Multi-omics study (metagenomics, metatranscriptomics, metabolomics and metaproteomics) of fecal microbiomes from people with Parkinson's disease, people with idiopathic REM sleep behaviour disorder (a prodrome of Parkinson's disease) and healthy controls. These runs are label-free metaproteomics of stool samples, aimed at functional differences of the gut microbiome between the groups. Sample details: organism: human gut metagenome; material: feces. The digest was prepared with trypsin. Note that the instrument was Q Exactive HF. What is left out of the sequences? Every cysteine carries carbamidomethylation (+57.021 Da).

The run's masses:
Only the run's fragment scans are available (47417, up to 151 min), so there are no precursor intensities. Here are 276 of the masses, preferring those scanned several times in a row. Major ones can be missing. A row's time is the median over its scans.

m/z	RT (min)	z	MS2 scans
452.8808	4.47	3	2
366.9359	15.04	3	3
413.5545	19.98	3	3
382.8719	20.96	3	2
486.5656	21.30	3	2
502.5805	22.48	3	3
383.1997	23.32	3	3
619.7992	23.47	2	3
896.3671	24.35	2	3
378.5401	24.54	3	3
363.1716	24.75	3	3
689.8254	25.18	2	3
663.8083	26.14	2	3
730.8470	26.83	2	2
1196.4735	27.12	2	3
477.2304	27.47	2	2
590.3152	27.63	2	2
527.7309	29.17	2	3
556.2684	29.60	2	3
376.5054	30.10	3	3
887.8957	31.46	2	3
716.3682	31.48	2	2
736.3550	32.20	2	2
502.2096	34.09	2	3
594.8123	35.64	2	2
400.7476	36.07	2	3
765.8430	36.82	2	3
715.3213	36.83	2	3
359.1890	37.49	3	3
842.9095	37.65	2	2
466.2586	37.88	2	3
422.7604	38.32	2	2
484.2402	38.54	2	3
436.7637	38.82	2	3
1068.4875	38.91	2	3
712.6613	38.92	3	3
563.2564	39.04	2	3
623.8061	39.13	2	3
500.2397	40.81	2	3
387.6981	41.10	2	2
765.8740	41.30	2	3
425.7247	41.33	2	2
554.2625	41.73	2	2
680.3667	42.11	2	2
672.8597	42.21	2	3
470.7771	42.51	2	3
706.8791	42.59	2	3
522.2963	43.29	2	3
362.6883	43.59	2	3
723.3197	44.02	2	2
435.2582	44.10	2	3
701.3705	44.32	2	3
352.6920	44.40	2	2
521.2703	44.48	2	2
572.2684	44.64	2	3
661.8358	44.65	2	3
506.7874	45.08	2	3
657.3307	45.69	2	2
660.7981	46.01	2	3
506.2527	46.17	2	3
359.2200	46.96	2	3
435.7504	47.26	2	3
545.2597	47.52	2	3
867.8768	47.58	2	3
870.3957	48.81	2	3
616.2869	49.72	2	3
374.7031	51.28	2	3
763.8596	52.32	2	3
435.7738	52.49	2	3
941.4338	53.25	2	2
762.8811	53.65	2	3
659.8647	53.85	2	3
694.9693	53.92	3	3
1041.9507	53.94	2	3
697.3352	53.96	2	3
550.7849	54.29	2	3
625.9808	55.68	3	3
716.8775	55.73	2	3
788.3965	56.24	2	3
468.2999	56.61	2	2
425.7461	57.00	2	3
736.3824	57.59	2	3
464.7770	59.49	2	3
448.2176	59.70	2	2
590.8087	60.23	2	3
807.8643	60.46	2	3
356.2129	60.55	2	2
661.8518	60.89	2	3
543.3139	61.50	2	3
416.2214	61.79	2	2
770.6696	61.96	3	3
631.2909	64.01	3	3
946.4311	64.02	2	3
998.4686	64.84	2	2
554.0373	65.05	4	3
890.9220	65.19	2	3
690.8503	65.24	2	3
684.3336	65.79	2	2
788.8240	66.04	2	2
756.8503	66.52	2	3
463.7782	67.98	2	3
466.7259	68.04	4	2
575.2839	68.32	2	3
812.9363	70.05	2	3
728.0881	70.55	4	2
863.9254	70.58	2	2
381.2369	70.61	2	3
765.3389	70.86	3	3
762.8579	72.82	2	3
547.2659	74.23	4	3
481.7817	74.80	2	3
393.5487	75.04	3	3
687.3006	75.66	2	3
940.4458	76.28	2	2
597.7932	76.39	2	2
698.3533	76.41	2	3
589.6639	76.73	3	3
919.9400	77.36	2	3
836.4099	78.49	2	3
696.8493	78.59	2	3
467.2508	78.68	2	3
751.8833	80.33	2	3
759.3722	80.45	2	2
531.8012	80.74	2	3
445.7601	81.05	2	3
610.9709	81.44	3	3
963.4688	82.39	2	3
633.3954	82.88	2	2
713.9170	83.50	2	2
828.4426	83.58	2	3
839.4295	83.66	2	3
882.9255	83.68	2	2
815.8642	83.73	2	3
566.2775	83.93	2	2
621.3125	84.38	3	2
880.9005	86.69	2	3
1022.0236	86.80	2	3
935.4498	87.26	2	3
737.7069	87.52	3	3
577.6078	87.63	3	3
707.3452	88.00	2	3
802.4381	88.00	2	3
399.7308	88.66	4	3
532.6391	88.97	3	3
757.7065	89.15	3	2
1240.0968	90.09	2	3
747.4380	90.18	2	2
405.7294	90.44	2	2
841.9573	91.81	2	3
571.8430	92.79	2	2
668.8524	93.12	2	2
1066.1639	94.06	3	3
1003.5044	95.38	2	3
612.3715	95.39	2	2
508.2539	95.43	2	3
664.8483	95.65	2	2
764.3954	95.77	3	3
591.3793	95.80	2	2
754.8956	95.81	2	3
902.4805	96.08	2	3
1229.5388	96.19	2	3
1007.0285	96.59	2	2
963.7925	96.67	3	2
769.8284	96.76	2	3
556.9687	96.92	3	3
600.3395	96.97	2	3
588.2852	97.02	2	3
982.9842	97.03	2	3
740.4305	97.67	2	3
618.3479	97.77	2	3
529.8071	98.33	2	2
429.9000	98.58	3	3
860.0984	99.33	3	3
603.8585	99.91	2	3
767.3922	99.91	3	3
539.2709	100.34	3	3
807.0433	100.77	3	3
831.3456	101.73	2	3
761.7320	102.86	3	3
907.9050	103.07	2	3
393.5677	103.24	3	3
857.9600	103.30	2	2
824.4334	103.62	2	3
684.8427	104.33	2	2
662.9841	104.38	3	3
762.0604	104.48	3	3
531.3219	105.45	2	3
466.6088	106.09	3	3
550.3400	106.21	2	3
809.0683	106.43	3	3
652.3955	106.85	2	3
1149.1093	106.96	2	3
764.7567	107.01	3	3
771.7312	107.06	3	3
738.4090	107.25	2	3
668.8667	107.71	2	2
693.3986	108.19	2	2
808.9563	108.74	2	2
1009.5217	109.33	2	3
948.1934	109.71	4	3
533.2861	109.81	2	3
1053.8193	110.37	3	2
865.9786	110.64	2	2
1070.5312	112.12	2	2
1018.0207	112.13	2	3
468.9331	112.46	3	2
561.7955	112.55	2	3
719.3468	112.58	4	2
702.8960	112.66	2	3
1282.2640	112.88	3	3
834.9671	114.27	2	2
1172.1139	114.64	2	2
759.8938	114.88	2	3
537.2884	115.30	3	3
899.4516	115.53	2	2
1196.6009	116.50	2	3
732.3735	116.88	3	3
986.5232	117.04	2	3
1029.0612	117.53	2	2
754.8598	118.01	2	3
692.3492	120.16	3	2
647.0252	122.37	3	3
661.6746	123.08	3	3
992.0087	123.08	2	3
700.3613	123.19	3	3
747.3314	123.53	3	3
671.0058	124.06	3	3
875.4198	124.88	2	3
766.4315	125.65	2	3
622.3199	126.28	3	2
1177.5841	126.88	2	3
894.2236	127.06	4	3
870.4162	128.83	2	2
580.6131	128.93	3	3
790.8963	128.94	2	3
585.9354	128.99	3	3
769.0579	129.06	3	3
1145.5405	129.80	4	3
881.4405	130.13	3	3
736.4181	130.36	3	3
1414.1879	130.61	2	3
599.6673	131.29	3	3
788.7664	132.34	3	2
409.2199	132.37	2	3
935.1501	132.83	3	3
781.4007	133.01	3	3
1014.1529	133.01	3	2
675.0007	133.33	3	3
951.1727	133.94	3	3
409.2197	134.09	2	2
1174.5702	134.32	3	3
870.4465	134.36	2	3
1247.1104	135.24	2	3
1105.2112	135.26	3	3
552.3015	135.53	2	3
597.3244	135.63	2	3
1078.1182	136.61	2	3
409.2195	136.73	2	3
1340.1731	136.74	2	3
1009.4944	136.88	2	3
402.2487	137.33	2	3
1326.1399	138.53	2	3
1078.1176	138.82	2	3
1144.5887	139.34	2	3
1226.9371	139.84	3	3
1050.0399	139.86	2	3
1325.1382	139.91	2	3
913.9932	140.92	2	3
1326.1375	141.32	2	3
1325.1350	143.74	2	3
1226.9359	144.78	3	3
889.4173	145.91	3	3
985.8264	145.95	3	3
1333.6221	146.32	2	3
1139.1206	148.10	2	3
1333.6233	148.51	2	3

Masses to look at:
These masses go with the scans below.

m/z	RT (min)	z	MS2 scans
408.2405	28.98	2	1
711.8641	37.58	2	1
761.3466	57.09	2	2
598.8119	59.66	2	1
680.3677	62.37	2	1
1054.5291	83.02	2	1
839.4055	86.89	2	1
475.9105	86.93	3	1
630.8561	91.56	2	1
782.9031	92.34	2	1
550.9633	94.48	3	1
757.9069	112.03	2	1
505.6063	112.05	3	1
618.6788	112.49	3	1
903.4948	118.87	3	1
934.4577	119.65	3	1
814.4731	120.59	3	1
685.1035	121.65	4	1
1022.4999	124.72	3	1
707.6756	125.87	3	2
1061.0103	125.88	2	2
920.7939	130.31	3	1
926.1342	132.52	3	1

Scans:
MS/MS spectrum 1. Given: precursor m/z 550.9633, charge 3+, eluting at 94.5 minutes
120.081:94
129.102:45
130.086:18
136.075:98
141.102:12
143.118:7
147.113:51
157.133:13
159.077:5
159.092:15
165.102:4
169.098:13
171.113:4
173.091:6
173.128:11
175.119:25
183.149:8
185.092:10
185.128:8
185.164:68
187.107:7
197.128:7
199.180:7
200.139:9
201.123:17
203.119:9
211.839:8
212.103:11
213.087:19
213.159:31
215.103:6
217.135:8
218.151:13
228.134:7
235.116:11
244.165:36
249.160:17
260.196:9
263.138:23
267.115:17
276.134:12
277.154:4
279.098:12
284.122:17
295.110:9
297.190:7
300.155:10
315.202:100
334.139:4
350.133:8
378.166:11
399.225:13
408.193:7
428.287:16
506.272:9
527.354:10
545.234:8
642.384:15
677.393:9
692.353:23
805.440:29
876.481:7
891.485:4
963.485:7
Peak labels: 147.113 (y1) | 218.151 (y2) | 315.202 (y3) | 428.287 (y4) | 527.354 (y5) | 642.384 (y6) | 805.440 (y7) | 876.481 (y8) | 213.159 (b2) | 399.225 (b4) | 129.102 (y1-H2O) | 130.086 (y1-NH3) | 200.139 (y2-H2O) | 201.123 (y2-NH3) | 297.190 (y3-H2O) | 185.164 (a2) | 141.102 (int PA-CO) | 157.133 (int IA-CO) | 169.098 (int PA) | 173.091 (int TA) | 185.128 (int IA) | 187.107 (int DV-CO) | 215.103 (int DV) | 276.134 (int FQ) | 279.098 (int YD) | 300.155 (int IAD) | 334.139 (int ADF) | 350.133 (int AYD) | 378.166 (int YDV) | 120.081 (imm(F)) | 136.075 (imm(Y))
Peptide candidates:
* VIADFQTAYDVLPAK 99%

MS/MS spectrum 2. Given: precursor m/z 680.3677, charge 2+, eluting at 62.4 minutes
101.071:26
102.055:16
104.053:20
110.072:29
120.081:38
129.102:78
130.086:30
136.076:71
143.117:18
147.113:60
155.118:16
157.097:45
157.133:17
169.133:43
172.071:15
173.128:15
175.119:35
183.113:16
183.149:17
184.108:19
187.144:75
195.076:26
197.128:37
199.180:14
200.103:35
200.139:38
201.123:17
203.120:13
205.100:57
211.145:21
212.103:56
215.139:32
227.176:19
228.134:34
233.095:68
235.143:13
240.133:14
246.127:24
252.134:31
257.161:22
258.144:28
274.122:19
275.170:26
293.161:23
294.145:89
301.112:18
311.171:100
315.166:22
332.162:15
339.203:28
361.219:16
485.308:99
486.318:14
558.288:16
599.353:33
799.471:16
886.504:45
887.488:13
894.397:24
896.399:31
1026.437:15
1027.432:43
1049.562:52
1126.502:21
Peak labels: 147.113 (y1) | 275.170 (y2) | 485.308 (y4) | 599.353 (y5) | 799.471 (y7) | 886.504 (y8) | 1049.562 (y9) | 212.103 (b2) | 311.171 (b3) | 129.102 (y1-H2O) | 130.086 (y1-NH3) | 257.161 (y2-H2O) | 258.144 (y2-NH3) | 195.076 (b2-NH3) | 293.161 (b3-H2O) | 294.145 (b3-NH3) | 184.108 (a2) | 315.166 (int TVN) | 339.203 (int PLQ) | 101.071 (imm(Q)) | 136.076 (imm(Y))
Peptide candidates:
* NPVYSTVNPLQK 99%

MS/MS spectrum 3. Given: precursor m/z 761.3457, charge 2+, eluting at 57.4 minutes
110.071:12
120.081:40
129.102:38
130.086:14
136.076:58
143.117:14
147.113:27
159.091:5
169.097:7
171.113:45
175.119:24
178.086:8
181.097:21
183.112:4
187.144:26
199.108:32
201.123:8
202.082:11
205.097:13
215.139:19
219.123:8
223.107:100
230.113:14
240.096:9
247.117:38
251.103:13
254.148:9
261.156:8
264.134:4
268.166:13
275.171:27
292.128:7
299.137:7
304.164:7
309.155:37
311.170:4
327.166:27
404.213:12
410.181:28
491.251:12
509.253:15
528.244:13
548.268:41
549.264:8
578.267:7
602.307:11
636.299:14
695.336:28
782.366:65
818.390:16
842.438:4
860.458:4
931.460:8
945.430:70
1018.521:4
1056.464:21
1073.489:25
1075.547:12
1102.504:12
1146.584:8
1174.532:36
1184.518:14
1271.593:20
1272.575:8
Peak labels: 147.113 (y1) | 275.171 (y3) | 404.213 (y4) | 548.268 (y6) | 695.336 (y7) | 782.366 (y8) | 945.430 (y9) | 1073.489 (y10) | 1174.532 (y11) | 1271.593 (y12) | 636.299 (y12^2) | 251.103 (b2) | 129.102 (y1-H2O) | 130.086 (y1-NH3) | 201.123 (y2-NH3) | 1056.464 (y10-NH3) | 528.244 (y10-H2O^2) | 223.107 (a2) | 171.113 (int PT-CO) | 181.097 (int PT-H2O) | 199.108 (int PT) | 205.097 (int FG) | 230.113 (int TQ) | 264.134 (int QY-CO) | 292.128 (int QY) | 309.155 (int PTQ-H2O) | 327.166 (int PTQ) | 120.081 (imm(F)) | 136.076 (imm(Y))
Peptide candidates:
* SYPTQYSFGSEGAK 99%

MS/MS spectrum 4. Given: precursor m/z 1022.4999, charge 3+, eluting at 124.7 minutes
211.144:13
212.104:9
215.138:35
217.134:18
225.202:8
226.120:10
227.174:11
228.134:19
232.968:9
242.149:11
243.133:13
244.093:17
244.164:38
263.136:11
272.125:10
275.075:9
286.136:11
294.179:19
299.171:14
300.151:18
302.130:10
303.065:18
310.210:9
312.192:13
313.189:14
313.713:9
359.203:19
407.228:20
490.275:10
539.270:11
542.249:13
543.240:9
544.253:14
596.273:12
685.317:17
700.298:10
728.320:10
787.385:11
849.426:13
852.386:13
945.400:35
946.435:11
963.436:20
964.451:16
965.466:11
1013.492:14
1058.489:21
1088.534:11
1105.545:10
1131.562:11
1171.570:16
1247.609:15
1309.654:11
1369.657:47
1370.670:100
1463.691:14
Peak labels: 244.164 (y2) | 407.228 (y3) | 685.317 (y5) | 945.400 (y7) | 1058.489 (y8) | 1171.570 (y9) | 1369.657 (y11) | 302.130 (b3) | 1131.562 (y20-NH3^2) | 294.179 (int LPT-H2O) | 312.192 (int LPT) | 1370.670 (y11+i)
Peptide candidates:
* SDVMTSYALLAADQNLPTILMEYDYPK via the M+3 peak 90%

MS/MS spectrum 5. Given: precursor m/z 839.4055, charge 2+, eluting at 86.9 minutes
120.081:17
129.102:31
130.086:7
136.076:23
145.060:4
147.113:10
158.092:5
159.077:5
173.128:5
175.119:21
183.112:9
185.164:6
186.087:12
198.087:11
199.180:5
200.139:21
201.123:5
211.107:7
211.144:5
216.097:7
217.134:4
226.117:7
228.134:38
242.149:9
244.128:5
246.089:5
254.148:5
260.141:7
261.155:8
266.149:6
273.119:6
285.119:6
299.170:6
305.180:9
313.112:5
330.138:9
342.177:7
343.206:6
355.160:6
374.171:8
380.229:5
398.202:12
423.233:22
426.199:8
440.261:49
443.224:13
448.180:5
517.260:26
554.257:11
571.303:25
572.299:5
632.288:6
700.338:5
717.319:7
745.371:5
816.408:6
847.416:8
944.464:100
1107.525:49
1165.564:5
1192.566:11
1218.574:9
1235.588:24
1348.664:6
Peak labels: 175.119 (y1) | 343.206 (y3) | 440.261 (y4) | 571.303 (y5) | 700.338 (y6) | 847.416 (y7) | 944.464 (y8) | 554.257 (y9^2) | 1235.588 (y10) | 1348.664 (y11) | 145.060 (b2) | 216.097 (b3) | 330.138 (b4) | 443.224 (b5) | 1107.525 (b10) | 158.092 (y1-NH3) | 423.233 (y4-NH3) | 1218.574 (y10-NH3) | 198.087 (b3-H2O) | 313.112 (b4-NH3) | 426.199 (b5-NH3) | 717.319 (b7-NH3) | 159.077 (int SA) | 186.087 (int AN) | 200.139 (int NL-CO) | 228.134 (int NL) | 242.149 (int LQ) | 266.149 (int PPA) | 273.119 (int SAN) | 299.170 (int ANL) | 374.171 (int PFE) | 120.081 (imm(F)) | 136.076 (imm(Y))
Peptide candidates:
* GSANLQYPFEMPPAR 99%

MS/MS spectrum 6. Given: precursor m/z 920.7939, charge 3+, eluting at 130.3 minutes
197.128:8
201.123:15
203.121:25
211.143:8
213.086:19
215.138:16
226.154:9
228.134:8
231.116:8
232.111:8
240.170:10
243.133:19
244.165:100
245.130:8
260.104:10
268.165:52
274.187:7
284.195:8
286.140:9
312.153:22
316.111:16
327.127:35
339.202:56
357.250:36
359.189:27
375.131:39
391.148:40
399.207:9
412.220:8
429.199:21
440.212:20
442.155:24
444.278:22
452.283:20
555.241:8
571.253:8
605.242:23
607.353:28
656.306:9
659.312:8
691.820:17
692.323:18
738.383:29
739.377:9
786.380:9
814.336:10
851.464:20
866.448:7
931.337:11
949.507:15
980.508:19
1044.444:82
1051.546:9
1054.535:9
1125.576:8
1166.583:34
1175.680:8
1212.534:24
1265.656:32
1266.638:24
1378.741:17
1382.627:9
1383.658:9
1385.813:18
Peak labels: 244.165 (y2) | 357.250 (y3) | 444.278 (y4) | 607.353 (y5) | 738.383 (y6) | 851.464 (y7) | 980.508 (y8) | 1051.546 (y9) | 1166.583 (y10) | 1265.656 (y11) | 1378.741 (y12) | 231.116 (b2) | 391.148 (b3) | 605.242 (b5) | 1044.444 (b9) | 1212.534 (b11) | 1382.627 (b13) | 226.154 (y2-H2O) | 203.121 (a2) | 201.123 (int SL) | 211.143 (int IP) | 213.086 (int DP) | 215.138 (int EL-CO) | 232.111 (int VC-CO) | 243.133 (int EL) | 245.130 (int LM) | 260.104 (int VC) | 268.165 (int PAV) | 284.195 (int VAI) | 286.140 (int VDA) | 312.153 (int VDP) | 316.111 (int DAE) | 327.127 (int DPN) | 339.202 (int PAVA) | 375.131 (int CVD) | 429.199 (int DAEL) | 440.212 (int PNDI) | 442.155 (int DPND) | 452.283 (int PAVAI)
Peptide candidates:
* MVCVDPNDIPAVAIVDAELMYSLPK 99%

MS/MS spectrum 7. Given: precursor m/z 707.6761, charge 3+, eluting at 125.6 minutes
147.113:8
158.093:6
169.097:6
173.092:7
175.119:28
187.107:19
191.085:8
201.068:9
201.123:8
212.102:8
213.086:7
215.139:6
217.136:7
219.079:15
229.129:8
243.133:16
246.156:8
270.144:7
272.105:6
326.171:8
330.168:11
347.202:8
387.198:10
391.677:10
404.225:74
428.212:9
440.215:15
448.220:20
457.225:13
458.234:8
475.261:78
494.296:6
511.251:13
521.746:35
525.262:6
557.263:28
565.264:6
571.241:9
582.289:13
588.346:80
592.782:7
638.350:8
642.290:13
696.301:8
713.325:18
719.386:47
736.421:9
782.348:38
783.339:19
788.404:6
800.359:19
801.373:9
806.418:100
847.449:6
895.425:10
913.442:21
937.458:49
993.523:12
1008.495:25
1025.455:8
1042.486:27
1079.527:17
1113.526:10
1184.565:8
Peak labels: 175.119 (y1) | 246.156 (y2) | 347.202 (y3) | 404.225 (y4) | 475.261 (y5) | 588.346 (y6) | 719.386 (y7) | 806.418 (y8) | 937.458 (y9) | 1008.495 (y10) | 1079.527 (y11) | 642.290 (b6) | 713.325 (b7) | 800.359 (b8) | 913.442 (b9) | 1042.486 (b10) | 1113.526 (b11) | 1184.565 (b12) | 158.093 (y1-NH3) | 229.129 (y2-NH3) | 387.198 (y4-NH3) | 458.234 (y5-NH3) | 788.404 (y8-H2O) | 696.301 (b7-NH3) | 782.348 (b8-H2O) | 783.339 (b8-NH3) | 895.425 (b9-H2O) | 1025.455 (b10-NH3) | 173.092 (int TA) | 191.085 (int MS-CO) | 201.068 (int MS-H2O) | 201.123 (int SL) | 213.086 (int PD) | 215.139 (int LE-CO) | 219.079 (int MS) | 243.133 (int LE) | 326.171 (int PDL) | 330.168 (int SLE) | 440.215 (int PDLN) | 511.251 (int PDLNA) | 582.289 (int PDLNAA)
Peptide candidates:
* MPDLNAASLEAAMSMIAGTAR 98%

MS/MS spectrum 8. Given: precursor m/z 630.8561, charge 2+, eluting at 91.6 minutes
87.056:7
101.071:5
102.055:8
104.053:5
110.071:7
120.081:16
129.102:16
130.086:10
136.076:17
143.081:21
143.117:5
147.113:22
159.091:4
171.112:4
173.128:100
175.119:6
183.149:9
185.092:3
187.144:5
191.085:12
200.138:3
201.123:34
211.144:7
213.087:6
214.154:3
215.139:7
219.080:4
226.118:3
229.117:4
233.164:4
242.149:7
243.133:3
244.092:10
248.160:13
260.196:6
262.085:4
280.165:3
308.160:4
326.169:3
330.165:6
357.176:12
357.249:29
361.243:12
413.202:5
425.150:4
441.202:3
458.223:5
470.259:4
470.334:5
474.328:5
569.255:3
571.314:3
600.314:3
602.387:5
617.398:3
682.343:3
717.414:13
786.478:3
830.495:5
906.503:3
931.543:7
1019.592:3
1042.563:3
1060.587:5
Peak labels: 147.113 (y1) | 248.160 (y2) | 361.243 (y3) | 474.328 (y4) | 602.387 (y5) | 717.414 (y6) | 830.495 (y7) | 931.543 (y8) | 1060.587 (y9) | 201.123 (b2) | 330.165 (b3) | 129.102 (y1-H2O) | 130.086 (y1-NH3) | 413.202 (b4-H2O) | 173.128 (a2) | 187.144 (int TI-CO) | 214.154 (int QI-CO) | 215.139 (int TI) | 229.117 (int ID) | 242.149 (int QI) | 243.133 (int LE) | 244.092 (int DQ) | 357.176 (int IDQ) | 458.223 (int TIDQ) | 470.259 (int IDQI) | 101.071 (imm(Q)) | 102.055 (imm(E))
Peptide candidates:
* SLETIDQILTK 99%

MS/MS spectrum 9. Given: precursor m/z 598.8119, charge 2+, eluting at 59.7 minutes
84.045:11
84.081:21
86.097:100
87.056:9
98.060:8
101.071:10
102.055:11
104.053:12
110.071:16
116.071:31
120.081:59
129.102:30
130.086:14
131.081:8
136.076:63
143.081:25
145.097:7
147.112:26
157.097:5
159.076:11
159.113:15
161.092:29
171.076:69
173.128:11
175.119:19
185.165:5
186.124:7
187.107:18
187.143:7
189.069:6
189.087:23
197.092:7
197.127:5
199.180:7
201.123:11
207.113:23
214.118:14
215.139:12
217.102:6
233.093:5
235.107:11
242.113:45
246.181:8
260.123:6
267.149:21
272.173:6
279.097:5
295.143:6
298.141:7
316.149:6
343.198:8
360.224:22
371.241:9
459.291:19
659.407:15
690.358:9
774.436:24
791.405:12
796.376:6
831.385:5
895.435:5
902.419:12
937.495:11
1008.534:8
Peak labels: 147.112 (y1) | 246.181 (y2) | 360.224 (y3) | 459.291 (y4) | 659.407 (y6) | 774.436 (y7) | 937.495 (y8) | 1008.534 (y9) | 189.087 (b2) | 260.123 (b3) | 129.102 (y1-H2O) | 130.086 (y1-NH3) | 343.198 (y3-NH3) | 171.076 (b2-H2O) | 242.113 (b3-H2O) | 161.092 (a2) | 173.128 (int SI-CO) | 186.124 (int VN-CO) | 201.123 (int SI) | 207.113 (int AY-CO) | 214.118 (int VN) | 235.107 (int AY) | 279.097 (int YD) | 298.141 (int DSI-H2O) | 316.149 (int DSI) | 84.081 (imm(K-NH3)) | 86.097 (imm(L/I)) | 87.056 (imm(N)) | 136.076 (imm(Y))
Peptide candidates:
* STAYDSIVNVK 99%

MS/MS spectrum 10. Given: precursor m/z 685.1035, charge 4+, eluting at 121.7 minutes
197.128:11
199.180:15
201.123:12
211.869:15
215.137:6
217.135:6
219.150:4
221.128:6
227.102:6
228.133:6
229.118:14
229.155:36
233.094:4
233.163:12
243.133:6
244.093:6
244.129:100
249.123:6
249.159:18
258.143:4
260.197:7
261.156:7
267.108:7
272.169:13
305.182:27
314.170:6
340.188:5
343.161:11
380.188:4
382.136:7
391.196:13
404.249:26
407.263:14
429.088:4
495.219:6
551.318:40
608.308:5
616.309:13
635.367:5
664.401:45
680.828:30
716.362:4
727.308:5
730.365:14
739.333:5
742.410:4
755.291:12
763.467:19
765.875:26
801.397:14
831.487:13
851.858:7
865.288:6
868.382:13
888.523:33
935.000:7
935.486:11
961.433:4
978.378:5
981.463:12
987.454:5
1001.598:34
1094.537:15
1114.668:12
Peak labels: 305.182 (y3) | 404.249 (y4) | 551.318 (y5) | 664.401 (y6) | 763.467 (y7) | 229.118 (b2) | 987.454 (b17^2) | 201.123 (a2) | 258.143 (int VGT)
Peptide candidates:
* VEEAYYFLREVAM[+15.9949]NGQGVLFVGTK via the M+1 peak 85%

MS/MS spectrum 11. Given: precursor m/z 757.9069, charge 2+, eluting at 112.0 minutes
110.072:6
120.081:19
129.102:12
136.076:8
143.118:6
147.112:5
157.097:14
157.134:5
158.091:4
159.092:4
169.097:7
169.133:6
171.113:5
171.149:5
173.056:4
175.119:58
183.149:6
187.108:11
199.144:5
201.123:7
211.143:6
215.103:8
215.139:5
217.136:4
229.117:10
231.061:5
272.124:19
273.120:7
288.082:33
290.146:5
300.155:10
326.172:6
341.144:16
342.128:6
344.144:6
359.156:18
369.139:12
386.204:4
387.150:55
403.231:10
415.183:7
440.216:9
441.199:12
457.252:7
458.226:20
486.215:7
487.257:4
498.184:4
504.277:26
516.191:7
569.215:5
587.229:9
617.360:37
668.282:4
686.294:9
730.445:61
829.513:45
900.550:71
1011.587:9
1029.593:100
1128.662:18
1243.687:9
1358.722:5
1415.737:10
Peak labels: 175.119 (y1) | 290.146 (y2) | 403.231 (y3) | 504.277 (y4) | 617.360 (y5) | 730.445 (y6) | 829.513 (y7) | 900.550 (y8) | 1029.593 (y9) | 1128.662 (y10) | 1243.687 (y11) | 1358.722 (y12) | 1415.737 (y13) | 157.097 (b2) | 272.124 (b3) | 387.150 (b4) | 486.215 (b5) | 686.294 (b7) | 158.091 (y1-NH3) | 273.120 (y2-NH3) | 386.204 (y3-NH3) | 1011.587 (y9-H2O) | 369.139 (b4-H2O) | 668.282 (b7-H2O) | 129.102 (a2) | 359.156 (a4) | 458.226 (a5) | 143.118 (int AV-CO) | 171.113 (int AV) | 173.056 (int GD) | 187.108 (int DV-CO) | 201.123 (int VE-CO) | 215.103 (int DV) | 215.139 (int LT) | 229.117 (int VE) | 231.061 (int DD) | 288.082 (int GDD) | 300.155 (int VEA) | 344.144 (int DVE) | 415.183 (int DVEA)
Peptide candidates:
* VGDDVEAVILTLDR 99%

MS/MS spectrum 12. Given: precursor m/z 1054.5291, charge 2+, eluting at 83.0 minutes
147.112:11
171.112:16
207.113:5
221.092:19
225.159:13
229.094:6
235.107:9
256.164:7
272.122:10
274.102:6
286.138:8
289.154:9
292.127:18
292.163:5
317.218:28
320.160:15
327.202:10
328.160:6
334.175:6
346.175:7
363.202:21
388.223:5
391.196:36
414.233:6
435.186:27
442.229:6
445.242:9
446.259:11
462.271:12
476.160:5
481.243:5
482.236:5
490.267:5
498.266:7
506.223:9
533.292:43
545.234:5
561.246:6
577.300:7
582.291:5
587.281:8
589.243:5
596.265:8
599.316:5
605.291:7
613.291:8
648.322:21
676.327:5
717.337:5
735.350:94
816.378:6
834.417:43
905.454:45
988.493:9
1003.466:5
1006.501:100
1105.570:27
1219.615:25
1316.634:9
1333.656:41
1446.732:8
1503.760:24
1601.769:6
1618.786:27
Peak labels: 147.112 (y1) | 317.218 (y3) | 446.259 (y4) | 533.292 (y5) | 648.322 (y6) | 735.350 (y7) | 834.417 (y8) | 905.454 (y9) | 1006.501 (y10) | 1105.570 (y11) | 1219.615 (y12) | 1333.656 (y13) | 1446.732 (y14) | 1503.760 (y15) | 1618.786 (y16) | 171.112 (b2) | 334.175 (b3) | 391.196 (b4) | 490.267 (b5) | 605.291 (b6) | 717.337 (y7-H2O) | 988.493 (y10-H2O) | 1316.634 (y13-NH3) | 1601.769 (y16-NH3) | 587.281 (b6-H2O) | 363.202 (a4) | 462.271 (a5) | 577.300 (a6) | 207.113 (int AY-CO) | 221.092 (int YG) | 229.094 (int NN) | 235.107 (int AY) | 272.122 (int GVD) | 274.102 (int SEG) | 286.138 (int DGL) | 292.127 (int AYG) | 320.160 (int YGV) | 328.160 (int NNV) | 435.186 (int YGVD)
Peptide candidates:
* VAYGVDGLNNVTAVSDSEGIK 99%

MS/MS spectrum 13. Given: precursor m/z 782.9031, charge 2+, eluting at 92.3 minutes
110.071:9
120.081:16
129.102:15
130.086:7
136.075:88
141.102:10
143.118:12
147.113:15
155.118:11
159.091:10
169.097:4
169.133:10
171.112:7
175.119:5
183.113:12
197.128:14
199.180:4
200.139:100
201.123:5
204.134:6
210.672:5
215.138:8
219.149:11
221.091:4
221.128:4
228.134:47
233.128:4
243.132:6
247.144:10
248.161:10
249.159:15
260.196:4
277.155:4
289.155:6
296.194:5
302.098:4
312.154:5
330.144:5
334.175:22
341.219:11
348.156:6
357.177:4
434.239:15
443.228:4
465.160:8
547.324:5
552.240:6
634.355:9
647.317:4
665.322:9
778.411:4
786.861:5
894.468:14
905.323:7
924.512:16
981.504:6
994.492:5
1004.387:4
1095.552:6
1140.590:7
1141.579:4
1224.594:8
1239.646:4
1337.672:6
Peak labels: 147.113 (y1) | 248.161 (y2) | 434.239 (y3) | 547.324 (y4) | 634.355 (y5) | 894.468 (y7) | 981.504 (y8) | 1095.552 (y9) | 1224.594 (y10) | 1337.672 (y11) | 228.134 (b2) | 341.219 (b3) | 129.102 (y1-H2O) | 130.086 (y1-NH3) | 200.139 (a2) | 183.113 (int SL-H2O) | 201.123 (int SL) | 215.138 (int IE-CO) | 243.132 (int IE) | 330.144 (int SPY-H2O) | 348.156 (int SPY) | 357.177 (int IEN) | 647.317 (int PYSLW) | 136.075 (imm(Y)) | 159.091 (imm(W))
Peptide candidates:
* NIIENSPYSLWTK 99%

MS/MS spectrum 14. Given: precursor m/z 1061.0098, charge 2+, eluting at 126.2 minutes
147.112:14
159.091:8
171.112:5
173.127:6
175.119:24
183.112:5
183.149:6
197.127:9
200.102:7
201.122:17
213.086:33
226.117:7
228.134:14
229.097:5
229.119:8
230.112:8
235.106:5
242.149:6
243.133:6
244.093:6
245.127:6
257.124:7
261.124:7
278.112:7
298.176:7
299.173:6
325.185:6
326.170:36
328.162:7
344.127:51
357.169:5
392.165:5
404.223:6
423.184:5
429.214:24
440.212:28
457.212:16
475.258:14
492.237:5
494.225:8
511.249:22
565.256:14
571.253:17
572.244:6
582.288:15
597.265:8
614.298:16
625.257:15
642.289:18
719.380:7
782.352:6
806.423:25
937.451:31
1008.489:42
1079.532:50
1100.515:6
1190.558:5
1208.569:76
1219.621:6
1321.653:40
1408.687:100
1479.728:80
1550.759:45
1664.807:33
The same neutral mass as scan 7, at another charge. Recurring here: scan 7's y1, y4, y5, y7, y8, y9, y10 and y11.
Peak labels: 175.119 (y1) | 404.223 (y4) | 475.258 (y5) | 719.380 (y7) | 806.423 (y8) | 937.451 (y9) | 1008.489 (y10) | 1079.532 (y11) | 1208.569 (y12) | 1321.653 (y13) | 1408.687 (y14) | 1479.728 (y15) | 1550.759 (y16) | 1664.807 (y17) | 229.097 (b2) | 344.127 (b3) | 457.212 (b4) | 571.253 (b5) | 642.289 (b6) | 1190.558 (y12-H2O) | 625.257 (b6-NH3) | 782.352 (b8-H2O) | 429.214 (a4) | 614.298 (a6) | 173.127 (int SL-CO) | 183.112 (int SL-H2O) | 201.122 (int SL) | 213.086 (int PD) | 228.134 (int LN) | 229.119 (int DL) | 230.112 (int AAS) | 242.149 (int IAG) | 243.133 (int LE) | 257.124 (int NAA) | 299.173 (int LNA) | 326.170 (int PDL) | 440.212 (int PDLN) | 511.249 (int PDLNA) | 582.288 (int PDLNAA)
Peptide candidates:
* MPDLNAASLEAAMSMIAGTAR 99%

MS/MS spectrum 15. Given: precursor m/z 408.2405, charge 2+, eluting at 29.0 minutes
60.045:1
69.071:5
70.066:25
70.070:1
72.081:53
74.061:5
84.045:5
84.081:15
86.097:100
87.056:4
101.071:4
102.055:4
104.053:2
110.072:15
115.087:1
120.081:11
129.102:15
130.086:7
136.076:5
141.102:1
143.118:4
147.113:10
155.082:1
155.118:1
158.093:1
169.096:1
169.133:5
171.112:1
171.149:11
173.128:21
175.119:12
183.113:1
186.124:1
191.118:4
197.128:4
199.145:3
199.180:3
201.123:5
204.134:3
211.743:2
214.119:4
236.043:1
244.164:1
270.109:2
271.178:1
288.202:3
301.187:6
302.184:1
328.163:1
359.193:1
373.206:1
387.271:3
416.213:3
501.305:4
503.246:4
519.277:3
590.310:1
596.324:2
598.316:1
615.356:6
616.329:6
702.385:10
Peak labels: 147.113 (y1) | 204.134 (y2) | 301.187 (y3) | 615.356 (y6) | 201.123 (b2) | 129.102 (y1-H2O) | 130.086 (y1-NH3) | 186.124 (y2-H2O) | 183.113 (b2-H2O) | 60.045 (a1) | 173.128 (a2) | 155.082 (int GP) | 70.066 (imm(P)) | 74.061 (imm(T)) | 84.081 (imm(K-NH3)) | 86.097 (imm(L/I))
Peptide candidates:
* SLTRGPGK 30%

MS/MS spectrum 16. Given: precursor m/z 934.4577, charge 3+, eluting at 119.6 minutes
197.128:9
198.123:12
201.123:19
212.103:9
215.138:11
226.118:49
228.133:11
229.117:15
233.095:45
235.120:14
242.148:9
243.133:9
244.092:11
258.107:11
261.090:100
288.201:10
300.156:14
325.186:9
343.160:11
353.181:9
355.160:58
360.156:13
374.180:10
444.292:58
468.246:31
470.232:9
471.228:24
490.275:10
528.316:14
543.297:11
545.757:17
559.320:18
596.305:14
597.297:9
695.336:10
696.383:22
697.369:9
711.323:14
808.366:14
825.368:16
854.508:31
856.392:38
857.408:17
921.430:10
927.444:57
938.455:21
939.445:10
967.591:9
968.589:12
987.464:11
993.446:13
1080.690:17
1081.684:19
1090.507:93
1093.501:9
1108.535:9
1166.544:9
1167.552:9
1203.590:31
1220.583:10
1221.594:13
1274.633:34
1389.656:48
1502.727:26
Peak labels: 288.201 (y2) | 444.292 (y4) | 559.320 (y5) | 696.383 (y6) | 927.444 (y8) | 1090.507 (y9) | 545.757 (y9^2) | 1203.590 (y10) | 1274.633 (y11) | 1389.656 (y12) | 695.336 (y12^2) | 1502.727 (y13) | 1220.583 (y21^2) | 261.090 (b2) | 360.156 (b3) | 233.095 (a2) | 197.128 (int VP) | 198.123 (int PQ-CO) | 201.123 (int EV-CO) | 215.138 (int EI-CO) | 226.118 (int PQ) | 228.133 (int NL) | 229.117 (int EV) | 242.148 (int IQ) | 243.133 (int EI) | 244.092 (int QD) | 258.107 (int QE) | 300.156 (int IDA) | 325.186 (int VPQ) | 343.160 (int DNL) | 355.160 (int PQE) | 468.246 (int PQEI) | 596.305 (int PQEIQ)
Peptide candidates:
* MEVPQEIQDNLIDAIYACHDGVLR via the M+2 peak 90%
* MEVPQEIQDN[+0.9840]LIDAIYACHDGVLR via the M+1 peak 5%
The 1 Da shift has two readings: isotope or deamidation.

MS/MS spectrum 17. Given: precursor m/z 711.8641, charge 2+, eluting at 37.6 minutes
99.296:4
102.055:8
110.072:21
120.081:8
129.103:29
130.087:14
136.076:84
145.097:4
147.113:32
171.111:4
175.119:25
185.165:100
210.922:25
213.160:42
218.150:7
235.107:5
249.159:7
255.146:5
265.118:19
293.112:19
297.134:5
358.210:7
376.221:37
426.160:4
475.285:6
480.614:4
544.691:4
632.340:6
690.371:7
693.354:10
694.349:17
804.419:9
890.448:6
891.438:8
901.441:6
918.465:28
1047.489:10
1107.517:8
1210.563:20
Peak labels: 147.113 (y1) | 218.150 (y2) | 475.285 (y5) | 690.371 (y7) | 804.419 (y8) | 918.465 (y9) | 1047.489 (y10) | 1210.563 (y11) | 213.160 (b2) | 376.221 (b3) | 129.103 (y1-H2O) | 130.087 (y1-NH3) | 901.441 (y9-NH3) | 358.210 (b3-H2O) | 185.165 (a2) | 265.118 (int YE-CO) | 293.112 (int YE) | 102.055 (imm(E)) | 136.076 (imm(Y))
Peptide candidates:
* VIYENNTNVGTAK 99%

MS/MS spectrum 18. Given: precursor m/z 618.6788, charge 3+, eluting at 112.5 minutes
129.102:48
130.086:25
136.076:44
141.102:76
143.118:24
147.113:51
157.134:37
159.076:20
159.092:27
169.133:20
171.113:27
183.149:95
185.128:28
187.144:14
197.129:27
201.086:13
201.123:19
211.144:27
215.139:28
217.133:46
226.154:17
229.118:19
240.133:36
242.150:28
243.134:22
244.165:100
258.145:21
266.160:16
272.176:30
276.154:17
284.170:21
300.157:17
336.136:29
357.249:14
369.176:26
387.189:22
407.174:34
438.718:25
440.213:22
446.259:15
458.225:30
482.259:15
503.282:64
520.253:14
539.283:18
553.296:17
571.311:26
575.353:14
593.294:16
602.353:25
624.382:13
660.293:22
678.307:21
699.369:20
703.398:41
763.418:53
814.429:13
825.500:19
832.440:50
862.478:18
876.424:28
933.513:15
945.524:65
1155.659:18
Peak labels: 147.113 (y1) | 276.154 (y2) | 446.259 (y4) | 503.282 (y5) | 602.353 (y6) | 703.398 (y7) | 832.440 (y8) | 945.524 (y9) | 1155.659 (y11) | 159.076 (b2) | 258.145 (b3) | 387.189 (b4) | 458.225 (b5) | 571.311 (b6) | 699.369 (b7) | 129.102 (y1-H2O) | 130.086 (y1-NH3) | 814.429 (y8-H2O) | 240.133 (b3-H2O) | 369.176 (b4-H2O) | 440.213 (b5-H2O) | 553.296 (b6-H2O) | 300.157 (int VEA)
Peptide candidates:
* ASVEALQPIIETVGGIEK 99%

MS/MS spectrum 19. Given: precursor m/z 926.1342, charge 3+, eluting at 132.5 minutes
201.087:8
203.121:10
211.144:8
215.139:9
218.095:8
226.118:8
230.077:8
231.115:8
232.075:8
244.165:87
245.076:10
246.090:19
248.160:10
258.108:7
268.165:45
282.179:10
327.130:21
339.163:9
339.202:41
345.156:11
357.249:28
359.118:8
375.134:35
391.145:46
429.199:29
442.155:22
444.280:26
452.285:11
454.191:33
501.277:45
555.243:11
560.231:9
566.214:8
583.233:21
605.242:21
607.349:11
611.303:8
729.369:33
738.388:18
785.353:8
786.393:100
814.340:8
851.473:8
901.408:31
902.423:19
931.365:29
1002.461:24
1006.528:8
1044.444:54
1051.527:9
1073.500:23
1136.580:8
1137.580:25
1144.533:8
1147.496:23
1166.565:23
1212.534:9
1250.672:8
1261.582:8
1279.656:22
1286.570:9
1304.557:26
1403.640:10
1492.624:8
Compared with scan 6, the neutral mass is about 16.02 Da heavier. Shared peaks include that scan's b9, y2, y3, y4, y5, y6, y7 and y10.
Peak labels: 244.165 (y2) | 357.249 (y3) | 444.280 (y4) | 607.349 (y5) | 738.388 (y6) | 851.473 (y7) | 1166.565 (y10) | 231.115 (b2) | 391.145 (b3) | 605.242 (b5) | 931.365 (b8) | 1044.444 (b9) | 203.121 (a2) | 327.130 (int DPN) | 375.134 (int CVD) | 429.199 (int DAEL) | 442.155 (int DPND)
Peptide candidates:
* MVCVDPNDIP[+15.9949]AVAIVDAELMYSLPK 90%

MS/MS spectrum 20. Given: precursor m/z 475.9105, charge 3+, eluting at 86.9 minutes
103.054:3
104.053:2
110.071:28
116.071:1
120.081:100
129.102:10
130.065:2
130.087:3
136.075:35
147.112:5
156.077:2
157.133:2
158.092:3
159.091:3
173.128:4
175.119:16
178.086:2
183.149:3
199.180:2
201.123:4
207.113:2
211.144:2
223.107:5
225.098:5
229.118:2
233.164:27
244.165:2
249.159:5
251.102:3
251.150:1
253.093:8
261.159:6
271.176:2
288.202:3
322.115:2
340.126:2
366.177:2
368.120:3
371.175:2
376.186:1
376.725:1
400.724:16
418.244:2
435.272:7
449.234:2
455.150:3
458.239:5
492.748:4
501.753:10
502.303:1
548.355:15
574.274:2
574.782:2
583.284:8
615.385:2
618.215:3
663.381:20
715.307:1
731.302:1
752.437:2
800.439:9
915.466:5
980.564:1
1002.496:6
Peak labels: 175.119 (y1) | 288.202 (y2) | 435.272 (y3) | 548.355 (y4) | 663.381 (y5) | 800.439 (y6) | 400.724 (y6^2) | 915.466 (y7) | 458.239 (y7^2) | 1002.496 (y8) | 501.753 (y8^2) | 583.284 (y9^2) | 261.159 (b2) | 158.092 (y1-NH3) | 271.176 (y2-NH3) | 418.244 (y3-NH3) | 449.234 (y7-H2O^2) | 492.748 (y8-H2O^2) | 574.274 (y9-H2O^2) | 233.164 (a2) | 201.123 (int DI-CO) | 223.107 (int YS-CO) | 225.098 (int DH-CO) | 229.118 (int DI) | 251.102 (int YS) | 253.093 (int DH) | 322.115 (int SDH-H2O) | 340.126 (int SDH) | 366.177 (int HDI) | 368.120 (int DHD) | 376.186 (int DIF) | 455.150 (int SDHD) | 110.071 (imm(H)) | 120.081 (imm(F)) | 136.075 (imm(Y))
Peptide candidates:
* FLYSDHDIFLR 99%

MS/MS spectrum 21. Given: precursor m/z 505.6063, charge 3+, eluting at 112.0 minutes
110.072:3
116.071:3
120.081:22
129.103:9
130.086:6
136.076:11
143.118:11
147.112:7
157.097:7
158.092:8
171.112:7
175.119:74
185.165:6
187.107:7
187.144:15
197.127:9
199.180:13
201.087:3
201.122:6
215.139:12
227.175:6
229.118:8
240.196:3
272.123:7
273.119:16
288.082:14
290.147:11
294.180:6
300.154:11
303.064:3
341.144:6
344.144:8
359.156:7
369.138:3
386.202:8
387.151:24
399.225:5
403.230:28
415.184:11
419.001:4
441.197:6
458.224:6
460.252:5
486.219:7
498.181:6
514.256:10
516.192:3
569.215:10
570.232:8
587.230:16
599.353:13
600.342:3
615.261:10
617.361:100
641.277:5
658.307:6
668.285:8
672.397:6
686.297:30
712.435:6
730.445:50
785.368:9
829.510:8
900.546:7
Same neutral mass as scan 11, at another charge and at about the same time. The peaks in common include scan 11's b7, y1, y2, y3, y5, y6, y7 and y8.
Peak labels: 175.119 (y1) | 290.147 (y2) | 403.230 (y3) | 617.361 (y5) | 730.445 (y6) | 829.510 (y7) | 900.546 (y8) | 157.097 (b2) | 272.123 (b3) | 387.151 (b4) | 486.219 (b5) | 615.261 (b6) | 686.297 (b7) | 785.368 (b8) | 158.092 (y1-NH3) | 273.119 (y2-NH3) | 386.202 (y3-NH3) | 599.353 (y5-H2O) | 712.435 (y6-H2O) | 369.138 (b4-H2O) | 668.285 (b7-H2O) | 129.103 (a2) | 359.156 (a4) | 458.224 (a5) | 658.307 (a7) | 143.118 (int AV-CO) | 171.112 (int AV) | 187.144 (int LT-CO) | 197.127 (int LT-H2O) | 199.180 (int IL-CO) | 201.087 (int EA) | 201.122 (int VE-CO) | 215.139 (int LT) | 227.175 (int IL) | 229.118 (int VE) | 288.082 (int GDD) | 300.154 (int VEA) | 344.144 (int DVE) | 399.225 (int VEAV) | 415.184 (int DVEA)
Peptide candidates:
* VGDDVEAVILTLDR 99%

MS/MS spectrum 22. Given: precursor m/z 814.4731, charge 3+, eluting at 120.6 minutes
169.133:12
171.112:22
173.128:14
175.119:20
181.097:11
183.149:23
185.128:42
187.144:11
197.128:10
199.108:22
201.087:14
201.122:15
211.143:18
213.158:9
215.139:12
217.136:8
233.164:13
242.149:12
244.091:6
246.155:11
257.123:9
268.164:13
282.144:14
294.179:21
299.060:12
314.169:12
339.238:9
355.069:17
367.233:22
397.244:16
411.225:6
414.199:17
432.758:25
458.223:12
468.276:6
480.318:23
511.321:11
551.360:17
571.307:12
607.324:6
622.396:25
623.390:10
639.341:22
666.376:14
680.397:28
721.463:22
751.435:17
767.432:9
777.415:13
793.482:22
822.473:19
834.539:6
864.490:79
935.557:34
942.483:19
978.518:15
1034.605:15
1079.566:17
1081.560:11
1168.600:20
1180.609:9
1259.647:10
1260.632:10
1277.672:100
Peak labels: -
Peptide candidates: no confident match

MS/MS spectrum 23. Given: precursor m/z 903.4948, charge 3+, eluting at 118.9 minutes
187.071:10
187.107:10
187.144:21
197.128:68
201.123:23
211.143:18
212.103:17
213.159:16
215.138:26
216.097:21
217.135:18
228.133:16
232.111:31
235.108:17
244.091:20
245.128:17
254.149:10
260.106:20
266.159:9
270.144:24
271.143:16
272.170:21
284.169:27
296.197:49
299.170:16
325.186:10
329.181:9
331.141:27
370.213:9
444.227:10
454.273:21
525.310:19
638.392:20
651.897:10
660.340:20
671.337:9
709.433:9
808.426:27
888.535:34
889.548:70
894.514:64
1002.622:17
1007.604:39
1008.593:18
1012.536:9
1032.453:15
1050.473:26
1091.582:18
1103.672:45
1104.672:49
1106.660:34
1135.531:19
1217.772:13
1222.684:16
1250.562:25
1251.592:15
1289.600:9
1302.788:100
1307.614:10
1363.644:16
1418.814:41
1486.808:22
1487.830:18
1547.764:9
Peak labels: 284.169 (y2) | 454.273 (y4) | 525.310 (y5) | 638.392 (y6) | 709.433 (y7) | 894.514 (y9) | 1007.604 (y10) | 1106.660 (y11) | 1302.788 (y13) | 651.897 (y13^2) | 215.138 (b2) | 329.181 (b4) | 671.337 (b8) | 1050.473 (b11) | 1307.614 (b14) | 266.159 (y2-H2O) | 197.128 (b2-H2O) | 254.149 (b3-H2O) | 1032.453 (b11-H2O) | 1289.600 (b14-H2O) | 187.144 (a2) | 216.097 (int TGG) | 244.091 (int GAD) | 296.197 (int VPV) | 299.170 (int LGQ)
Peptide candidates:
* LTGGGADVSYEVTGVPVVLGQALAAVHK 99%

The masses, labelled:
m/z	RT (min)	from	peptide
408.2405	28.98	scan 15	SLTRGPGK (only a guess)
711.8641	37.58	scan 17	VIYENNTNVGTAK
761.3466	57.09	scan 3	SYPTQYSFGSEGAK
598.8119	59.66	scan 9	STAYDSIVNVK
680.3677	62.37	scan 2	NPVYSTVNPLQK
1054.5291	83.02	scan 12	VAYGVDGLNNVTAVSDSEGIK
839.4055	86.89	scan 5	GSANLQYPFEMPPAR
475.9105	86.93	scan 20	FLYSDHDIFLR
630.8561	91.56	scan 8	SLETIDQILTK
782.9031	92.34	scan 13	NIIENSPYSLWTK
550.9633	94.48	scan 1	VIADFQTAYDVLPAK
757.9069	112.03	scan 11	VGDDVEAVILTLDR
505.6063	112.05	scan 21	VGDDVEAVILTLDR
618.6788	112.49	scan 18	ASVEALQPIIETVGGIEK
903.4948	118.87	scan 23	LTGGGADVSYEVTGVPVVLGQALAAVHK
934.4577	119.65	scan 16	MEVPQEIQDNLIDAIYACHDGVLR via the M+2 peak
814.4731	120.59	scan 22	unassigned
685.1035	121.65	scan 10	VEEAYYFLREVAM[+15.9949]NGQGVLFVGTK via the M+1 peak
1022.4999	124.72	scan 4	SDVMTSYALLAADQNLPTILMEYDYPK via the M+3 peak
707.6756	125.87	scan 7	MPDLNAASLEAAMSMIAGTAR
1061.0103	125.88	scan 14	MPDLNAASLEAAMSMIAGTAR
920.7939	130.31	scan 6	MVCVDPNDIPAVAIVDAELMYSLPK
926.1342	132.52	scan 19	MVCVDPNDIP[+15.9949]AVAIVDAELMYSLPK